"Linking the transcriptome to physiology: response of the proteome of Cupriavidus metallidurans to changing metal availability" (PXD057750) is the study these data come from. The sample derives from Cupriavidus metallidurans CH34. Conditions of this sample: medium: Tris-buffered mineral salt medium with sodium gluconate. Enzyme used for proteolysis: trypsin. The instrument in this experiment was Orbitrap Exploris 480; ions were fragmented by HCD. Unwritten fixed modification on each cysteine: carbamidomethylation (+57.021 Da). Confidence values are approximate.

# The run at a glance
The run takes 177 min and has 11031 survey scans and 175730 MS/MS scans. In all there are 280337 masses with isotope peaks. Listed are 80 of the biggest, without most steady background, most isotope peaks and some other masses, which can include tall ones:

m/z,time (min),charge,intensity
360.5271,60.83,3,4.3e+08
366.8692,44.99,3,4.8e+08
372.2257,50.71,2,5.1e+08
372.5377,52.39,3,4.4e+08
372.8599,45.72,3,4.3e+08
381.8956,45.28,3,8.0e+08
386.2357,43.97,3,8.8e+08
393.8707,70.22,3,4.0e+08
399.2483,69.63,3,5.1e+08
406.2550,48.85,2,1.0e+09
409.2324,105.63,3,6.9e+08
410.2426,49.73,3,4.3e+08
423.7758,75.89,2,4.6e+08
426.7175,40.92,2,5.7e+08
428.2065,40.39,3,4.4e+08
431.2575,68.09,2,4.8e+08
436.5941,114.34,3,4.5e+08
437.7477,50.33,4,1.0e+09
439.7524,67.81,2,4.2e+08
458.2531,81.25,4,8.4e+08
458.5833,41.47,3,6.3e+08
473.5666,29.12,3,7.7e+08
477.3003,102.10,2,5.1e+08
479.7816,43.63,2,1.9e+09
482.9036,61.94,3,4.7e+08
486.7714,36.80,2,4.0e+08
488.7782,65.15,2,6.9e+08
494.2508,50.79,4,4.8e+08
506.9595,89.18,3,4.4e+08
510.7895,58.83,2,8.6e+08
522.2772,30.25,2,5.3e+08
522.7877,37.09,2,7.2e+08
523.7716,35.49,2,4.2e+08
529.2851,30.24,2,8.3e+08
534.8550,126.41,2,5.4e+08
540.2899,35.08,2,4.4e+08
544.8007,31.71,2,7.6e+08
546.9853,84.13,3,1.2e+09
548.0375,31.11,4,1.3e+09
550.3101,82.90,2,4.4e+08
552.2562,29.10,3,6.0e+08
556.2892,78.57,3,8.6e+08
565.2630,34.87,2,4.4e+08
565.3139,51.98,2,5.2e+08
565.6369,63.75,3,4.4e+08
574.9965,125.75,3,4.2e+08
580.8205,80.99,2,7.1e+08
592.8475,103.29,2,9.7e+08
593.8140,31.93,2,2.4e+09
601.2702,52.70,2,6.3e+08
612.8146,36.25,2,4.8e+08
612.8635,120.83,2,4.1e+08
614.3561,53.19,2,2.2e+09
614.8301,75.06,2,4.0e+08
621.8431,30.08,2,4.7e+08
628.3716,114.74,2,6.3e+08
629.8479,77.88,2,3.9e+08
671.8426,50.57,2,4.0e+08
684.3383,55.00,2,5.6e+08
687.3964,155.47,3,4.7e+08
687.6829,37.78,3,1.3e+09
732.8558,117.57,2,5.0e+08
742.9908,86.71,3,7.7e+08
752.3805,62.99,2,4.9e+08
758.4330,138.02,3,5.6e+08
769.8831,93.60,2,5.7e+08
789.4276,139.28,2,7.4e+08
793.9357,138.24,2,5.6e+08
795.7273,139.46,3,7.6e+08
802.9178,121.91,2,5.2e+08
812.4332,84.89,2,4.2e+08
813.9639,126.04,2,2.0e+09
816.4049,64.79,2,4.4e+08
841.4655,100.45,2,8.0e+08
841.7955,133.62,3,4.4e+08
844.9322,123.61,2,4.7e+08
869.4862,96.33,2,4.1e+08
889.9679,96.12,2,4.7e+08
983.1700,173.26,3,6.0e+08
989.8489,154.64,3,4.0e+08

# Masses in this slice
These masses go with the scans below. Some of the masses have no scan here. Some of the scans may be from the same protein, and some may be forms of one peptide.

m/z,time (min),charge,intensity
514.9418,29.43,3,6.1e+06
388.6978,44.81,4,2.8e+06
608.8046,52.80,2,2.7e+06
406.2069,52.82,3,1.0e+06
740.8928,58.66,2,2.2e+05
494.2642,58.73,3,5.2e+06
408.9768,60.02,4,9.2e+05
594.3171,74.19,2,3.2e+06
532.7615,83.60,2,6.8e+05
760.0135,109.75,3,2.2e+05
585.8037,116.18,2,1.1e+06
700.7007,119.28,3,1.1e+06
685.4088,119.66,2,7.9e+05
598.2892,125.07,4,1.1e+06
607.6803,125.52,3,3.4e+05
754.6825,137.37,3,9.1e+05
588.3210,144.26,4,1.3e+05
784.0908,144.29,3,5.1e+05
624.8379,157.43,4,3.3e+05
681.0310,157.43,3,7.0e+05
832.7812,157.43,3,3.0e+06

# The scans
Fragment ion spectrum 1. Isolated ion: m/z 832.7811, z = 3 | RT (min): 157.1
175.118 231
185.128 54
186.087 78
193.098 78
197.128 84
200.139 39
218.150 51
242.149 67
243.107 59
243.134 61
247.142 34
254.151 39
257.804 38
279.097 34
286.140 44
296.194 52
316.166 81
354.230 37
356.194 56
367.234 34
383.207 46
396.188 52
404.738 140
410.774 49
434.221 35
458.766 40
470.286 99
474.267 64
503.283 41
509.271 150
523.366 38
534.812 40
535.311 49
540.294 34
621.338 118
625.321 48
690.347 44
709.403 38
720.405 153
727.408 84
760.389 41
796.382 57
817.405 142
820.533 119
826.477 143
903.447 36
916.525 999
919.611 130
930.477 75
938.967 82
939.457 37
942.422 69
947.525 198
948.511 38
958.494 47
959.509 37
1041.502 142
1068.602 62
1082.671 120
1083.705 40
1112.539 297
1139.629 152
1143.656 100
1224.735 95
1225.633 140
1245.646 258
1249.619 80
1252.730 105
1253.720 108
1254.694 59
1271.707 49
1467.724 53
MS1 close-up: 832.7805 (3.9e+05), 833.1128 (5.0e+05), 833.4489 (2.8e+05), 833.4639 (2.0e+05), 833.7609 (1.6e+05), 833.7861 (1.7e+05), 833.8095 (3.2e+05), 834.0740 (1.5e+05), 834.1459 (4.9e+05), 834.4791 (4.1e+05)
Sequence: GYDQLIHDVALQNLPVVFALDR
Estimated probability: 0.99
From: 1-deoxy-D-xylulose-5-phosphate synthase (dxs, Q1LK34)
Assignments:
mz,ion
916.525,y8
1112.539,b10
175.118,y1
720.405,y6
1041.502,b9
1225.633,b11
621.338,y5
1143.656,y10
197.128,int PV
193.098,a2
242.149,int QL
474.267,y4
243.107,int QN
1254.694,y11-NH3
356.194,int LQN
185.128,int AL
1467.724,b13
1271.707,y11
286.140,int DVA
690.347,b6
458.766,y8++
279.097,int YD
247.142,int VF
Likely also present: RLGAEVTVLEALPAFLGAADEGVAK (3+), giving y2 218.150, y5 503.283, b7 727.408, y8 760.389, y9 817.405, b8 826.477, b10 1068.602, y13 1245.646, b12 1252.730

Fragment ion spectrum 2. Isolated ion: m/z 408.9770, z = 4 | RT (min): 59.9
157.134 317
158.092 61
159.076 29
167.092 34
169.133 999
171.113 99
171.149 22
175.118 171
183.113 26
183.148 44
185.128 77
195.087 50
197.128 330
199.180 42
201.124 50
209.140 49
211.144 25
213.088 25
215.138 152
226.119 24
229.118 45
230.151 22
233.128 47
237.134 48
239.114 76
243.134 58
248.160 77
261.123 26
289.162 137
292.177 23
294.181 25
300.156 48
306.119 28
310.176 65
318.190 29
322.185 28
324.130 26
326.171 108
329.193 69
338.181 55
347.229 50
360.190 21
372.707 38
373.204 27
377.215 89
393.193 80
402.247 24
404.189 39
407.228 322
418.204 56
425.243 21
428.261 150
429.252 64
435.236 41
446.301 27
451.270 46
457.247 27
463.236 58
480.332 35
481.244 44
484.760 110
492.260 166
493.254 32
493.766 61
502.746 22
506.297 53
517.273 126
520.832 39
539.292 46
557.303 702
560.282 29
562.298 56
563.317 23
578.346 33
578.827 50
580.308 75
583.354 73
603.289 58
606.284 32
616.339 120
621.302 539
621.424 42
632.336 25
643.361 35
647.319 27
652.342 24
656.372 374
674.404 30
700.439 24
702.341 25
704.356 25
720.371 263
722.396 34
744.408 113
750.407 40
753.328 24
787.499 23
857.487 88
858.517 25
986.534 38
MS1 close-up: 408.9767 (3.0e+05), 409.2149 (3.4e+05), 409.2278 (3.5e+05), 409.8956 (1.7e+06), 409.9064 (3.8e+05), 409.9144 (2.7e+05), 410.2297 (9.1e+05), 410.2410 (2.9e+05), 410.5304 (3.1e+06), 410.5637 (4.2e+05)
Sequence: ALEGHGPQFLHVVTK
Estimated probability: 0.60
From: 1-deoxy-D-xylulose-5-phosphate synthase (dxs, Q1LK34), if the peptide is right
Assignments:
mz,ion
157.134,a2
215.138,y4-NH3++
185.128,b2
248.160,y2
583.354,y5
347.229,y3
446.301,y4
563.317,y10++
292.177,y5++
230.151,y2-H2O
Likely also present: AGLELTHVPYK (3+), giving y2 310.176, y3 407.228, y4 506.297, y6 744.408, y7 857.487, y8 986.534

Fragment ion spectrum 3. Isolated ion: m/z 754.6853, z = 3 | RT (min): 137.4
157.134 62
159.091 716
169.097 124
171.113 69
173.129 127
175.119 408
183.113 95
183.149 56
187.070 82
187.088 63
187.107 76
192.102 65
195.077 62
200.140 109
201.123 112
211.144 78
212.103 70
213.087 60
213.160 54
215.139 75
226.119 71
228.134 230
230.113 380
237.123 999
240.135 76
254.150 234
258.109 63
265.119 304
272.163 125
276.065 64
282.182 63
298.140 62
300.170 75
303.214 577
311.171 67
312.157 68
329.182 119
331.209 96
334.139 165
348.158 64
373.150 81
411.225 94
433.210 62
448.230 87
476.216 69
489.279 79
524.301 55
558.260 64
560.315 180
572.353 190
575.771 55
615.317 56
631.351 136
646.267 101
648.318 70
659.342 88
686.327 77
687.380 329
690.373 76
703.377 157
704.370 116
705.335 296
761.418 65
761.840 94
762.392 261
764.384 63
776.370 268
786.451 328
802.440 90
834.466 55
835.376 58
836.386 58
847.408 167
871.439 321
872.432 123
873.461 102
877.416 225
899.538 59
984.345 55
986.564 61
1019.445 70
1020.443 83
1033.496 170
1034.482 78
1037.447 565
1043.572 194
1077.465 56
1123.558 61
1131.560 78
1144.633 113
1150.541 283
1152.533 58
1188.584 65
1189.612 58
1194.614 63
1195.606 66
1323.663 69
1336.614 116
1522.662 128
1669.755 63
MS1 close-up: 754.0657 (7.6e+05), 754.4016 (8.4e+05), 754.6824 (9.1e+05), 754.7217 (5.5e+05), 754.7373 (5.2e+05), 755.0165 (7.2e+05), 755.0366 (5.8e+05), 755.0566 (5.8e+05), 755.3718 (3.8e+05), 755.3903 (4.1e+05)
Sequence: TYTQVFGEWLCDMAAADKR
Estimated probability: 0.99
From: 1-deoxy-D-xylulose-5-phosphate synthase (dxs, Q1LK34)
Assignments:
mz,ion
237.123,a2
159.091,imm W
303.214,y2
1037.447,y9
175.119,y1
265.119,b2
1150.541,y10
762.392,y7
877.416,y8
560.315,y5
334.139,int FGE
631.351,y6
1522.662,y13
329.182,int TQV
1336.614,y11
761.840,y13++
1020.443,y9-H2O isotope
373.150,int GEW
489.279,y4
1019.445,y9-H2O
476.216,b4-H2O
311.171,int TQV-H2O
348.158,b3-H2O
258.109,int AAD
1669.755,y14
433.210,int VFGE
835.376,y14++
575.771,y10++
Likely also present: WLSLPQGEGYVWAAGEAAAMR (3+), giving b2 300.170, y4 448.230, y6 648.318, y7 705.335, y8 776.370, y9 847.408

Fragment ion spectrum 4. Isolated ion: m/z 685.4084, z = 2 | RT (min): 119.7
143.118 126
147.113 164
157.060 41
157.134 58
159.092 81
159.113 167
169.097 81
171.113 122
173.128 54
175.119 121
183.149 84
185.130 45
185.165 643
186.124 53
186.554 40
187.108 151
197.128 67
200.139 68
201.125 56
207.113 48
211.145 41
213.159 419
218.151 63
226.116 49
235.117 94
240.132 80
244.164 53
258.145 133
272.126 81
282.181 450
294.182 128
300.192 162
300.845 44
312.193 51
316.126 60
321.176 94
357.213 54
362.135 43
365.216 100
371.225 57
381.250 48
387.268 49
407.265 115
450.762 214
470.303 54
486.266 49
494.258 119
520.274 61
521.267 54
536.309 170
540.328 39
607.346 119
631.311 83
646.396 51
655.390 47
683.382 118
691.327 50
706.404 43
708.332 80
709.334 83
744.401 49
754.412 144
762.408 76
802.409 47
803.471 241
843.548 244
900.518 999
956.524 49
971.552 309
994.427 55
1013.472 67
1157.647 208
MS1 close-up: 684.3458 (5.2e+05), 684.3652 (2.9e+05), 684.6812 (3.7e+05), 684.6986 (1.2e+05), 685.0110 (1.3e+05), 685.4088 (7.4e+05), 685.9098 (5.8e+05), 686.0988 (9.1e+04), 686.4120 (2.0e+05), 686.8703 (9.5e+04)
Sequence: VLSVAPPVLEFAK
Estimated probability: 0.99
From: 1-deoxy-D-xylulose-5-phosphate synthase (dxs, Q1LK34)
Assignments:
mz,ion
900.518,y8
185.165,a2
282.181,b3-H2O
213.159,b2
971.552,y9
803.471,y7
450.762,y8++
1157.647,y11
536.309,int PPVLE
159.113,int SV-CO
147.113,y1
300.192,b3
187.108,int SV
258.145,int SVA
294.182,int PPV
143.118,int VA-CO
171.113,int VA
607.346,y5
494.258,y4
407.265,int PPVL
365.216,y3
169.097,int AP
240.132,int SVA-H2O
200.139,y2-H2O
197.128,int PV
218.151,y2
201.125,y2-NH3
470.303,b5
646.396,b7-H2O
381.250,b4-H2O
706.404,y6

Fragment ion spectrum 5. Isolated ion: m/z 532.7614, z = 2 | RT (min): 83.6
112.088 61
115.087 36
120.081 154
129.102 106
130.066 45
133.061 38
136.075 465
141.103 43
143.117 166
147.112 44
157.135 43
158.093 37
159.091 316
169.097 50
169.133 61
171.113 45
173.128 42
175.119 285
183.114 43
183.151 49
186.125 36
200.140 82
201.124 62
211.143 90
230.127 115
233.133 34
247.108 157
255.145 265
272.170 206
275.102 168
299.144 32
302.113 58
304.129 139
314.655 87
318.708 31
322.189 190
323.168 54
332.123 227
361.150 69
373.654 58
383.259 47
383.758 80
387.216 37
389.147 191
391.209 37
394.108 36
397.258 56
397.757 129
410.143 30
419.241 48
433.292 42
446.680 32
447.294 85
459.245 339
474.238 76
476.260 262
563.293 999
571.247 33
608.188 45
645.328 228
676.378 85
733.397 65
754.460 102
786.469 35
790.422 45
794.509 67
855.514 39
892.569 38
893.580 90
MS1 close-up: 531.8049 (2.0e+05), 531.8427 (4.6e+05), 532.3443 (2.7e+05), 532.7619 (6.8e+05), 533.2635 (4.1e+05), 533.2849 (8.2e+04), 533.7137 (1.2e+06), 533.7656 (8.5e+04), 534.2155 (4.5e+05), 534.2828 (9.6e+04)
Sequence: (pyro)-QYGGISGFPR
Estimated probability: 0.99
From: 1-deoxy-D-xylulose-5-phosphate synthase (dxs, Q1LK34)
Assignments:
mz,ion
563.293,y5
136.075,imm Y
175.119,y1
255.145,y2-NH3
476.260,y4
332.123,b3
272.170,y2
389.147,b4
275.102,b2
143.117,int GI-CO
247.108,a2
120.081,imm F
304.129,a3
676.378,y6
361.150,a4
733.397,y7
201.124,int IS
112.088,imm R-NH3
419.241,y3
790.422,y8
171.113,int GI
183.114,int IS-H2O
173.128,int IS-CO
158.093,y1-NH3
571.247,b6-H2O

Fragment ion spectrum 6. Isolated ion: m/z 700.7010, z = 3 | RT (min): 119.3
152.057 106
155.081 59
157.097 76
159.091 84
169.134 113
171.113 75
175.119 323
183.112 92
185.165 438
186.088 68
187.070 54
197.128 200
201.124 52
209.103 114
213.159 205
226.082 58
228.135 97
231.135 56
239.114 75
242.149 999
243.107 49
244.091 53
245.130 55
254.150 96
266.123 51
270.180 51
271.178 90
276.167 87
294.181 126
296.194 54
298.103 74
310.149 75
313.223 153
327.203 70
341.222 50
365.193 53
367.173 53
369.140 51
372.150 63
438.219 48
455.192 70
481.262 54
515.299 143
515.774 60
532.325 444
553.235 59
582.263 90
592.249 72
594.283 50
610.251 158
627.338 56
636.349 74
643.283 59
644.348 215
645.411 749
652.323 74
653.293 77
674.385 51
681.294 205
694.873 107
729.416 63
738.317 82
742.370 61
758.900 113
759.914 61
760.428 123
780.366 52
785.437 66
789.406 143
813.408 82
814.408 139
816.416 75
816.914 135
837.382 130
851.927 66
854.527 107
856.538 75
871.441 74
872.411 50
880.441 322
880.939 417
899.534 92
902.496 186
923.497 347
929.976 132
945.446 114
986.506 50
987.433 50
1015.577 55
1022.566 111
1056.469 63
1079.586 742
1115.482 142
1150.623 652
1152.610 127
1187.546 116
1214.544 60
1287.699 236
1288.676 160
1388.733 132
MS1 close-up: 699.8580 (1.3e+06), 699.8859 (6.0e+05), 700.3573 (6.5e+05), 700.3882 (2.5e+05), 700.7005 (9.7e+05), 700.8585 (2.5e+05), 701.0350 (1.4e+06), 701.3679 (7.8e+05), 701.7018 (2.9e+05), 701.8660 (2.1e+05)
Sequence: AGLVGADGATHAGVYDIPFLR
Estimated probability: 0.99
From: 1-deoxy-D-xylulose-5-phosphate synthase (dxs, Q1LK34)
Assignments:
mz,ion
242.149,b3
645.411,y5
1079.586,y9
1150.623,y10
532.325,y4
185.165,int LV-CO
880.939,y17++ isotope
923.497,y7
175.119,y1
880.441,y17++
1287.699,y11
644.348,y11++
213.159,int LV
313.223,a4
515.299,y4-NH3
816.914,y15++ isotope
929.976,y18++
1388.733,y12
760.428,y6
209.103,int HA
758.900,y14++
1022.566,y8
694.873,y12++
228.135,int VGA
271.178,y2-NH3
813.408,b10
157.097,int VG
171.113,int GL
310.149,int ATH
239.114,int TH
816.416,y15++
871.441,y17-H2O++
327.203,int GLVG
851.927,y16++
245.130,int PF
187.070,int AD
244.091,int GAD
365.193,int HAGV
367.173,int GATH
266.123,int HAG
270.180,int GLV
986.506,y19++
341.222,b4
Likely also present: EADALLDVLADTR (2+), giving y2 276.167, y6 674.385, y7 789.406, y8 902.496, y9 1015.577

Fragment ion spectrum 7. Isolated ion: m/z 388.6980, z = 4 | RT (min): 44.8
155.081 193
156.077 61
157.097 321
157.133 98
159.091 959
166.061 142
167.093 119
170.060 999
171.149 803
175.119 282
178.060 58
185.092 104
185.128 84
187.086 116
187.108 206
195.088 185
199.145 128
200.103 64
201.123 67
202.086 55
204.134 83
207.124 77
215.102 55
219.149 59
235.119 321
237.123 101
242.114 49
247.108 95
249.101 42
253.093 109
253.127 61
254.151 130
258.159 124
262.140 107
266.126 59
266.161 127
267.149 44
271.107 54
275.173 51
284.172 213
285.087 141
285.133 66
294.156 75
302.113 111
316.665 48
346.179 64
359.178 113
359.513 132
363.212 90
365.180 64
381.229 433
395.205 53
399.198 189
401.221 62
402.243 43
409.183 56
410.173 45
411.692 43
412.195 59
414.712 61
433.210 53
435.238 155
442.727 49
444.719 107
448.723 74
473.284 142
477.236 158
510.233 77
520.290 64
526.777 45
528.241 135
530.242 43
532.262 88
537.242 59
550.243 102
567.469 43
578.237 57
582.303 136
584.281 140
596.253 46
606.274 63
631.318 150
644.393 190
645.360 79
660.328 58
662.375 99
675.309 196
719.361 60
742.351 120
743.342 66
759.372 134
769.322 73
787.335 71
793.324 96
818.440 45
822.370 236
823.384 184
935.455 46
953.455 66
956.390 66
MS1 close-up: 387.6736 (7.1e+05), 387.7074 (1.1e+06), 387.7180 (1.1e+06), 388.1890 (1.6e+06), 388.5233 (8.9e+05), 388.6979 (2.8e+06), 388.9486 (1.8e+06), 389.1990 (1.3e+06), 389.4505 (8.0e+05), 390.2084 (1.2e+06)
Sequence: VVWDVGHQSYPHK
Estimated probability: 0.99
From: 1-deoxy-D-xylulose-5-phosphate synthase (dxs, Q1LK34)
Assignments:
mz,ion
159.091,imm W
171.149,a2
381.229,y3
284.172,y2
477.236,y8++
631.318,y5
584.281,y10++
759.372,y6
199.145,b2
266.161,y2-H2O
742.351,y6-NH3
363.212,y3-H2O
294.156,int VGH
448.723,y7++
953.455,y8
409.183,int DVGH
935.455,y8-H2O
526.777,y9++
267.149,y2-NH3
Likely also present: SPGVFFEHDK (3+), giving b2 185.092, b3 242.114, y2 262.140, y3 399.198, y4 528.241, y5 675.309

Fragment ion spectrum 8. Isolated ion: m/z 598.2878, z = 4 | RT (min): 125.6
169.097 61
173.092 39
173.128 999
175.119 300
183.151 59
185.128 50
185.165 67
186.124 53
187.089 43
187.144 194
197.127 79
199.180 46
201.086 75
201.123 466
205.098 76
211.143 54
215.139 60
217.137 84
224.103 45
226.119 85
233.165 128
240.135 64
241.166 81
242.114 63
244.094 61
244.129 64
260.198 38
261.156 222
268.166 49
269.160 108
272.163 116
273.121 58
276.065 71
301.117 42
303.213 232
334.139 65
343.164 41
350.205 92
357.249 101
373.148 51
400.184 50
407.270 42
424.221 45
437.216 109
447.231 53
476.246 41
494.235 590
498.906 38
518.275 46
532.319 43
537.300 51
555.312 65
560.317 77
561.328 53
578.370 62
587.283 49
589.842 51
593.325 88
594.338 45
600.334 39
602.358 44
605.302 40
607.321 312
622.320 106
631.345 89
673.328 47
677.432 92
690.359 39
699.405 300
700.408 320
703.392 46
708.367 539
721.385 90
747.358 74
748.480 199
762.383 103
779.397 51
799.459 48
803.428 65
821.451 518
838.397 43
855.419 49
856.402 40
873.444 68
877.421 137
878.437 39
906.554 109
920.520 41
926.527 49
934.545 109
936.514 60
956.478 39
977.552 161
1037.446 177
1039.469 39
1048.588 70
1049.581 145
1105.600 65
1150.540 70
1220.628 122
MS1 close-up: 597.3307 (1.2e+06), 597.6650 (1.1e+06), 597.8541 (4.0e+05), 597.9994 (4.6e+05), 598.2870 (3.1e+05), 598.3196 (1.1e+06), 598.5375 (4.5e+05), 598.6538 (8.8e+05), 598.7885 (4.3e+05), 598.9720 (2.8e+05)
Relative to scan 3, this peptide measures about 128.09 Da heavier. Recurring here: scan 3's y1, y2, y5, y6, y7, y8, y9 and y10.
Sequence: KTYTQVFGEWLCDMAAADKR
Estimated probability: 0.90
From: 1-deoxy-D-xylulose-5-phosphate synthase (dxs, Q1LK34)
Assignments:
mz,ion
175.119,y1
303.213,y2
1037.446,y9
877.421,y8
622.320,b5
762.383,y7
721.385,b6
631.345,y6
560.317,y5
1150.540,y10
476.246,b4-H2O
605.302,b5-NH3
Likely also present: SIATSIDQGVLTIGFDR (3+), giving b2 201.123, y3 437.216, y4 494.235, y5 607.321, y6 708.367, y7 821.451, y8 920.520, y10 1105.600, y11 1220.628

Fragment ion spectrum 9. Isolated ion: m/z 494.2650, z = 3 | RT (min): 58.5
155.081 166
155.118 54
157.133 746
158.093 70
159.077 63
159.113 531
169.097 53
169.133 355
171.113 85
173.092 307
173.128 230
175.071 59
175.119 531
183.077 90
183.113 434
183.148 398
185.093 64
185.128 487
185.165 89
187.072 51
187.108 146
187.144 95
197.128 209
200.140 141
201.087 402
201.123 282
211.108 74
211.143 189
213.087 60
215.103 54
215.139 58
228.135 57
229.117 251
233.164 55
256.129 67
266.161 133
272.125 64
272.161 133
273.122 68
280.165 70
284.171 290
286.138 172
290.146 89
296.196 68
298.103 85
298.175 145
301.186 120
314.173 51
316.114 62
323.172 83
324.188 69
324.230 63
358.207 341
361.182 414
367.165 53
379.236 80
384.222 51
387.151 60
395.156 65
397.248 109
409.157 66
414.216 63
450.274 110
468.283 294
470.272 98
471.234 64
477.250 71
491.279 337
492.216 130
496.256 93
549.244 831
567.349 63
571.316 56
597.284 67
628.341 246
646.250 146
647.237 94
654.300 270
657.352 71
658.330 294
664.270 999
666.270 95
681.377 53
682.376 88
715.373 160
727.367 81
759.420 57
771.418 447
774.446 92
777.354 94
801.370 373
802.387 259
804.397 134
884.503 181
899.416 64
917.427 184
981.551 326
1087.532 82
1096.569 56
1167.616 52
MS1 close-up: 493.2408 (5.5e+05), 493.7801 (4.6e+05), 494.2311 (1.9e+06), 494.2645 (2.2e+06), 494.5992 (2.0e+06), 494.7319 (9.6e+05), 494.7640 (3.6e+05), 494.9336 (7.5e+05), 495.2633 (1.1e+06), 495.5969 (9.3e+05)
Sequence: LAEADPILYHGPGK
Estimated probability: 0.99
From: 1-deoxy-D-xylulose-5-phosphate synthase (dxs, Q1LK34)
Assignments:
mz,ion
157.133,a2
185.128,b2
771.418,y7
358.207,y4
491.279,y9++
981.551,y9
658.330,y6
884.503,y8
187.108,y2-NH3
301.186,y3
298.103,int EAD-H2O
597.284,b6
272.125,int AEA
471.234,int LYHG
324.230,int PIL
414.216,int LYH
316.114,int EAD
387.151,int AEAD
1096.569,y10
1167.616,y11
314.173,b3

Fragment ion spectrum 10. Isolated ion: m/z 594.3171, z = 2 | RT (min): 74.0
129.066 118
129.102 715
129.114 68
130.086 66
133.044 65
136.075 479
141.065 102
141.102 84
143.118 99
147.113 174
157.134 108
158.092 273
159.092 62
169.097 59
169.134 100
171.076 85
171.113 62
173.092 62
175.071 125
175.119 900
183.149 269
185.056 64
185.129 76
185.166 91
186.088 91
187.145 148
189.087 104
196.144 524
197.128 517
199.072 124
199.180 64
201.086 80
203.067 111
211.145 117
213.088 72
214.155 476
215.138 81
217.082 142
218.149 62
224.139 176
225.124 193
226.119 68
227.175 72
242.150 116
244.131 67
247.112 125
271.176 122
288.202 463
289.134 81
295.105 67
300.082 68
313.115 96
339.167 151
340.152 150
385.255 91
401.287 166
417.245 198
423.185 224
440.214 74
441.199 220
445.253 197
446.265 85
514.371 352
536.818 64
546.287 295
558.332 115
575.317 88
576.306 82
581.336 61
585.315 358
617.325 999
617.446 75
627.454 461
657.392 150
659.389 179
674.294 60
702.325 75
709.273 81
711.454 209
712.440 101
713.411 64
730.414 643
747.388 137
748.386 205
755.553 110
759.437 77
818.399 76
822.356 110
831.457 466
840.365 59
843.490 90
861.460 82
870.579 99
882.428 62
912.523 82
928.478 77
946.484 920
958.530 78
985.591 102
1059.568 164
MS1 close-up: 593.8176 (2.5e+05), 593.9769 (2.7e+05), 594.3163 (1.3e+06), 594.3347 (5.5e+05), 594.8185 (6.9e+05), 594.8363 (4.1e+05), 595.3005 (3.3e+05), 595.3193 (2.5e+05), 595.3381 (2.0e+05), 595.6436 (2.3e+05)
Sequence: QLDTLAEELR
Estimated probability: 0.99
From: 1-deoxy-D-xylulose-5-phosphate synthase (dxs, Q1LK34)
Assignments:
mz,ion
617.325,y5
946.484,y8
175.119,y1
730.414,y6
197.128,int TL-H2O
214.155,a2
831.457,y7
288.202,y2
585.315,precursor-H2O++
546.287,y4
158.092,y1-NH3
441.199,b4-NH3
417.245,y3
225.124,b2-NH3
224.139,b2-H2O
1059.568,y9
339.167,b3-H2O
340.152,b3-NH3
187.145,int TL-CO
217.082,int DT
199.072,int DT-H2O
271.176,y2-NH3
242.150,b2
157.134,int LA-CO
189.087,int DT-CO
215.138,int TL
201.086,int AE
928.478,y8-H2O
185.129,int LA
440.214,b4-H2O
129.114,imm R
173.092,int AE-CO
882.428,b8-H2O

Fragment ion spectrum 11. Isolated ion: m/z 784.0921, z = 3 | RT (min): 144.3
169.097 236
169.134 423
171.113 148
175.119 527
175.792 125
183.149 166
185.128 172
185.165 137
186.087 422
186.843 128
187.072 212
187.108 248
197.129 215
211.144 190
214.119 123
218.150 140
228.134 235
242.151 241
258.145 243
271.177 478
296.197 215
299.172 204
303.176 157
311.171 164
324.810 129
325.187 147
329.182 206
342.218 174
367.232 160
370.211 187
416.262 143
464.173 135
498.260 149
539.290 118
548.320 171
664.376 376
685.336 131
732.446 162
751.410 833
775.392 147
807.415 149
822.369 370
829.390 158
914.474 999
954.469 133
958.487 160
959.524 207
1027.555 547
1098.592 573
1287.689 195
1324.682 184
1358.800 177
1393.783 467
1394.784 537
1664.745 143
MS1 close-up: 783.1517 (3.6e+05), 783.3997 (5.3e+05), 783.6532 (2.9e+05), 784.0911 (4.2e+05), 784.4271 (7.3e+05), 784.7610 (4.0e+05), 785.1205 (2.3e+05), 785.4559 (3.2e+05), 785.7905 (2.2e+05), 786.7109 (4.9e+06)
Sequence: AGGLACEGLKPVVAIYSTFLQR
Estimated probability: 0.99
From: 1-deoxy-D-xylulose-5-phosphate synthase (dxs, Q1LK34)
Assignments:
mz,ion
914.474,y7
751.410,y6
1098.592,y9
1027.555,y8
1394.784,y12 isotope
175.119,y1
271.177,a4
1393.783,y12
169.134,int PV-CO
186.087,b3
664.376,y5
242.151,int LQ
228.134,int GGL
197.129,int PV
296.197,int PVV
187.072,int EG
299.172,b4
370.211,b5
185.128,int LA
367.232,int PVVA
829.390,b9
303.176,y2
171.113,int GL
416.262,y3

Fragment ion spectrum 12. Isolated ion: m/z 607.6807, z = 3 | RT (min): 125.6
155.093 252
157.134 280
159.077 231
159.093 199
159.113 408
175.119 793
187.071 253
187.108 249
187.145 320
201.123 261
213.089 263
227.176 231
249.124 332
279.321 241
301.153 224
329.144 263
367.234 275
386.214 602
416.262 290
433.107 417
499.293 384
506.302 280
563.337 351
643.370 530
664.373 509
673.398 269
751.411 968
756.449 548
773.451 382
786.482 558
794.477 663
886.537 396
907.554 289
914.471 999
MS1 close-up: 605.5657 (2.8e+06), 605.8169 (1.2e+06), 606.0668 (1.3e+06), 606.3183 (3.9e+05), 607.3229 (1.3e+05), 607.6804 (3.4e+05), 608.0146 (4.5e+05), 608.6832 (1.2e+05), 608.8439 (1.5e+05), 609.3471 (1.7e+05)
Against scan 11, this peptide measures about 529.23 Da lighter. The peaks in common include scan 11's y1, y3, y5, y6 and y7.
Sequence: EGLKPVVAIYSTFLQR
Estimated probability: 0.99
From: 1-deoxy-D-xylulose-5-phosphate synthase (dxs, Q1LK34)
Assignments:
mz,ion
914.471,y7
751.411,y6
175.119,y1
794.477,b8
664.373,y5
416.262,y3
907.554,b9
367.234,int PVVA
187.071,b2
159.077,a2

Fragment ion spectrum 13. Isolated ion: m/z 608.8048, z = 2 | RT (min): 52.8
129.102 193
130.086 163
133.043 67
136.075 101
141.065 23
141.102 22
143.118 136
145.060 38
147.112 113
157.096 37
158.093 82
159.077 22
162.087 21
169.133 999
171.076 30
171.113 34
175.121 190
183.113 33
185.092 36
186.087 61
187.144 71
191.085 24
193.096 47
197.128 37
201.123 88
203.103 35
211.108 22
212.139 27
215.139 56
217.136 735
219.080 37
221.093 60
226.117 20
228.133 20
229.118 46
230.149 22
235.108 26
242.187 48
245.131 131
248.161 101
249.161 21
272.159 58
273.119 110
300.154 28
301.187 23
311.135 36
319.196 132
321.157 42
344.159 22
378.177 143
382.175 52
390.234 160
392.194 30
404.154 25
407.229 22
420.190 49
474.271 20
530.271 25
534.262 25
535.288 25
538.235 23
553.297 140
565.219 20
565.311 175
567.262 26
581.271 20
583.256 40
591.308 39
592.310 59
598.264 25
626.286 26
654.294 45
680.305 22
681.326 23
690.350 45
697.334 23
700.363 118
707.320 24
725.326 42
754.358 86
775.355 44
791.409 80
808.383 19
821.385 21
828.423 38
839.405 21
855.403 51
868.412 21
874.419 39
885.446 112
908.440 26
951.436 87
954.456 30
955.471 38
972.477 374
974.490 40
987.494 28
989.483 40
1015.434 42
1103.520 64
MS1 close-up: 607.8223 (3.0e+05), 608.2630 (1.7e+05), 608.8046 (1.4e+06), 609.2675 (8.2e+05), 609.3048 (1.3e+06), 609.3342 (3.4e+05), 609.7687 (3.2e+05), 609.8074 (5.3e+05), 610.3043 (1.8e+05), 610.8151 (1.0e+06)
Sequence: LMSGQFYAATK
Estimated probability: 0.99
From: 1-deoxy-D-xylulose-5-phosphate synthase (dxs, Q1LK34)
Assignments:
mz,ion
217.136,a2
972.477,y9
129.102,y1-H2O
130.086,y1-NH3
390.234,y4
553.297,y5
319.196,y3
245.131,b2
700.363,y6
147.112,y1
885.446,y8
273.119,int SGQ
248.161,y2
136.075,imm Y
951.436,b9-H2O
1103.520,y10
382.175,int FYA
420.190,int SGQF
828.423,y7
535.288,y5-H2O
301.187,y3-H2O
230.149,y2-H2O
868.412,y8-NH3
Likely also present: TTCTGVEM(ox)FR (2+), giving b2 203.103, y4 598.264, y5 697.334, y6 754.358, y7 855.403, y8 1015.434

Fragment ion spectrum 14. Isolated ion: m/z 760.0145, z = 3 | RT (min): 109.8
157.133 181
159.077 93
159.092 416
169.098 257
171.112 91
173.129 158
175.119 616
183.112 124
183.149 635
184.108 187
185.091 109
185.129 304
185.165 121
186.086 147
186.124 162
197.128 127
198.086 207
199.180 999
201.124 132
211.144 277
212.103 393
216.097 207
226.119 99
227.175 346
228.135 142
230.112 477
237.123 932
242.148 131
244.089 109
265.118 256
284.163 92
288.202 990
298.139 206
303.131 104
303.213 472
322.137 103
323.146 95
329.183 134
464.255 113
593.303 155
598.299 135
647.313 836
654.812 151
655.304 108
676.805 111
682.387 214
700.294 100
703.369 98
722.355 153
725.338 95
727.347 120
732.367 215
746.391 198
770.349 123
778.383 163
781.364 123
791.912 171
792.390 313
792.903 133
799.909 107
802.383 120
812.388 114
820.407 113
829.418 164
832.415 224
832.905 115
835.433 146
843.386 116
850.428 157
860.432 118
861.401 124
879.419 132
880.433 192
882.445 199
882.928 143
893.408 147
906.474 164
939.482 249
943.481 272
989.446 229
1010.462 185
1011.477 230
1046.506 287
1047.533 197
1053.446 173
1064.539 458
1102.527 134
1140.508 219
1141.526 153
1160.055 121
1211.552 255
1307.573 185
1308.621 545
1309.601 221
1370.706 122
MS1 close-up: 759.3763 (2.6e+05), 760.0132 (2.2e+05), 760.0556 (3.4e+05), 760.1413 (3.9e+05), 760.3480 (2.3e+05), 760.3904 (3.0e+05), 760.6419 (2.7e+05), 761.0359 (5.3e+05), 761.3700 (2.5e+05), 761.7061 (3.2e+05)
Relative to scan 3, this peptide measures about 15.99 Da heavier. Shared peaks include scan 3's b2, y1 and y2. Shifted by that mass, divided by the ion's charge: that scan's y7 to 778.383, y8 to 893.408, y9 to 1053.446, y14++ to 843.386.
Sequence: TYTQVFGEWLCDM(ox)AAADKR
Estimated probability: 0.90
From: 1-deoxy-D-xylulose-5-phosphate synthase (dxs, Q1LK34)
Assignments:
mz,ion
237.123,a2
175.119,y1
303.213,y2
159.092,imm W
265.118,b2
989.446,y9-CH4SO
1053.446,y9
829.418,y8-CH4SO
778.383,y7
593.303,b5
722.355,b6-H2O
893.408,y8
1102.527,y10-CH4SO
843.386,y14++
676.805,y11++

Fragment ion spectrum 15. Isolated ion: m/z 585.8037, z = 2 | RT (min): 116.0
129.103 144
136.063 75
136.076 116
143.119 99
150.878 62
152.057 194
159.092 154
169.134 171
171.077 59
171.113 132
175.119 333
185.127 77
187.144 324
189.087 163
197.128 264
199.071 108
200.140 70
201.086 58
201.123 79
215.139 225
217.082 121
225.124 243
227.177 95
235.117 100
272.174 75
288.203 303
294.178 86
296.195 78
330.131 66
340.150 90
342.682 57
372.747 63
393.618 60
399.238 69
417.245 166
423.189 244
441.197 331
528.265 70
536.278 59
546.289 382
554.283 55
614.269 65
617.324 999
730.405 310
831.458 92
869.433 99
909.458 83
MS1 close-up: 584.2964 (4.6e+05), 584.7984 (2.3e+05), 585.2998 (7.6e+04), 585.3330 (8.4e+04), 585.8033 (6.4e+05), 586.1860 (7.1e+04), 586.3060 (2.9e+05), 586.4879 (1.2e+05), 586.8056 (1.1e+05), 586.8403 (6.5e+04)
Compared with scan 10, the neutral mass is about 17.03 Da lighter. Shared peaks include scan 10's y1, y2, y3, y4, y5, y6 and y7. Moved by the same mass: that scan's b2 to 225.124.
Sequence: (pyro)-QLDTLAEELR
Estimated probability: 0.99
From: 1-deoxy-D-xylulose-5-phosphate synthase (dxs, Q1LK34)
Assignments:
mz,ion
617.324,y5
546.289,y4
175.119,y1
441.197,b4
187.144,int TL-CO
730.405,y6
288.203,y2
197.128,a2
423.189,b4-H2O
225.124,b2
215.139,int TL
417.245,y3
189.087,int DT-CO
217.082,int DT
199.071,int DT-H2O
831.458,y7
340.150,b3
185.127,int LA
399.238,y3-H2O
330.131,int AEE
201.086,int AE
554.283,b5

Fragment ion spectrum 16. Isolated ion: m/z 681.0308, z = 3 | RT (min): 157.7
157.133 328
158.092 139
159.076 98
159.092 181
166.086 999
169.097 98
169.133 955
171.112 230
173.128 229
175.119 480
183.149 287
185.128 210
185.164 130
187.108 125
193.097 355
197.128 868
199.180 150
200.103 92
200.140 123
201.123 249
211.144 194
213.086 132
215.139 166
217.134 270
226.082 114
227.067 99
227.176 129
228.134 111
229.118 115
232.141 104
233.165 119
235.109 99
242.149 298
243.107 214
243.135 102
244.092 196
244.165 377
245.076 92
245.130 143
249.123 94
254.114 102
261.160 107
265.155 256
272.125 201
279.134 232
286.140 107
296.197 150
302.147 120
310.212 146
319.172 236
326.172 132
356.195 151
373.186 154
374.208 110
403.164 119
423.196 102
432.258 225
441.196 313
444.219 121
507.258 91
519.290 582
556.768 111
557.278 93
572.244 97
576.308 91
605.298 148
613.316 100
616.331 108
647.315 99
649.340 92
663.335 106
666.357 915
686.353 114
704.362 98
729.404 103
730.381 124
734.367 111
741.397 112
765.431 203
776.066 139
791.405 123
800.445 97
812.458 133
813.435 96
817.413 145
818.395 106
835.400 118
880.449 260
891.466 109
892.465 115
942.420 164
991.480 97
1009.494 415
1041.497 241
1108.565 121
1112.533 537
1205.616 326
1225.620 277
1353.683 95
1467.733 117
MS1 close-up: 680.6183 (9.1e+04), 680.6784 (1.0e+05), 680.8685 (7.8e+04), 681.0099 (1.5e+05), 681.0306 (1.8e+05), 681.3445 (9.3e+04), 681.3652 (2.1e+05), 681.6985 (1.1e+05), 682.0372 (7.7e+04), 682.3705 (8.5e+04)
Compared with scan 1, this peptide measures about 455.25 Da lighter. The two peak together, so the shorter may have broken off the longer in the ion source. The peaks in common include that scan's b9, b10, b11 and b13. Moved by the same mass: that scan's y5 to 166.086 (y1 here), y6 to 265.155 (y2 here).
Sequence: GYDQLIHDVALQNLPVVF
Estimated probability: 0.90
From: 1-deoxy-D-xylulose-5-phosphate synthase (dxs, Q1LK34)
Assignments:
mz,ion
166.086,y1
1112.533,b10
193.097,a2
1225.620,b11
880.449,b16-NH3++
265.155,y2
1041.497,b9
942.420,b8
1467.733,b13
556.768,b10++
734.367,b13++
613.316,b11++
1353.683,b12

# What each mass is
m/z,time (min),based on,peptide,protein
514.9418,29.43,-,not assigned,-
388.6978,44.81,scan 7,VVWDVGHQSYPHK,dxs
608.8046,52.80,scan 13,LMSGQFYAATK,dxs
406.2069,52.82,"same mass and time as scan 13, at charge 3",LMSGQFYAATK,dxs
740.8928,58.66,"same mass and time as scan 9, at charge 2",LAEADPILYHGPGK,dxs
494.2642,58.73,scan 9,LAEADPILYHGPGK,dxs
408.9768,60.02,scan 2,ALEGHGPQFLHVVTK (uncertain),"dxs, if the peptide is right"
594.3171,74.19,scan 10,QLDTLAEELR,dxs
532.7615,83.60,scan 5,(pyro)-QYGGISGFPR,dxs
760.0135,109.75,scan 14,TYTQVFGEWLCDM(ox)AAADKR,dxs
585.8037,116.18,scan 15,(pyro)-QLDTLAEELR,dxs
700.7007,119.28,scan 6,AGLVGADGATHAGVYDIPFLR,dxs
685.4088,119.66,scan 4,VLSVAPPVLEFAK,dxs
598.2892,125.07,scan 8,KTYTQVFGEWLCDMAAADKR,dxs
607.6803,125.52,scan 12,EGLKPVVAIYSTFLQR,dxs
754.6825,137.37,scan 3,TYTQVFGEWLCDMAAADKR,dxs
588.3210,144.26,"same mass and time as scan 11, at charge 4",AGGLACEGLKPVVAIYSTFLQR,dxs
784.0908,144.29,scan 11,AGGLACEGLKPVVAIYSTFLQR,dxs
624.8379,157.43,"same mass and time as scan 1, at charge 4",GYDQLIHDVALQNLPVVFALDR,dxs
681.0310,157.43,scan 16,GYDQLIHDVALQNLPVVF,dxs
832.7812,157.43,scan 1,GYDQLIHDVALQNLPVVFALDR,dxs

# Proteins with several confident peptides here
- Scans 1, 3, 4, 5, 6, 7, 8, 9, 10, 11, 12, 13, 14, 15 and 16: 13 peptides of 1-deoxy-D-xylulose-5-phosphate synthase (dxs, Q1LK34). These scans cover residues 22-31, 69-81, 95-104, 195-205, 211-223, 290-303, 319-338 and 377-441 of its 637 residues. Scan 2 may belong here too.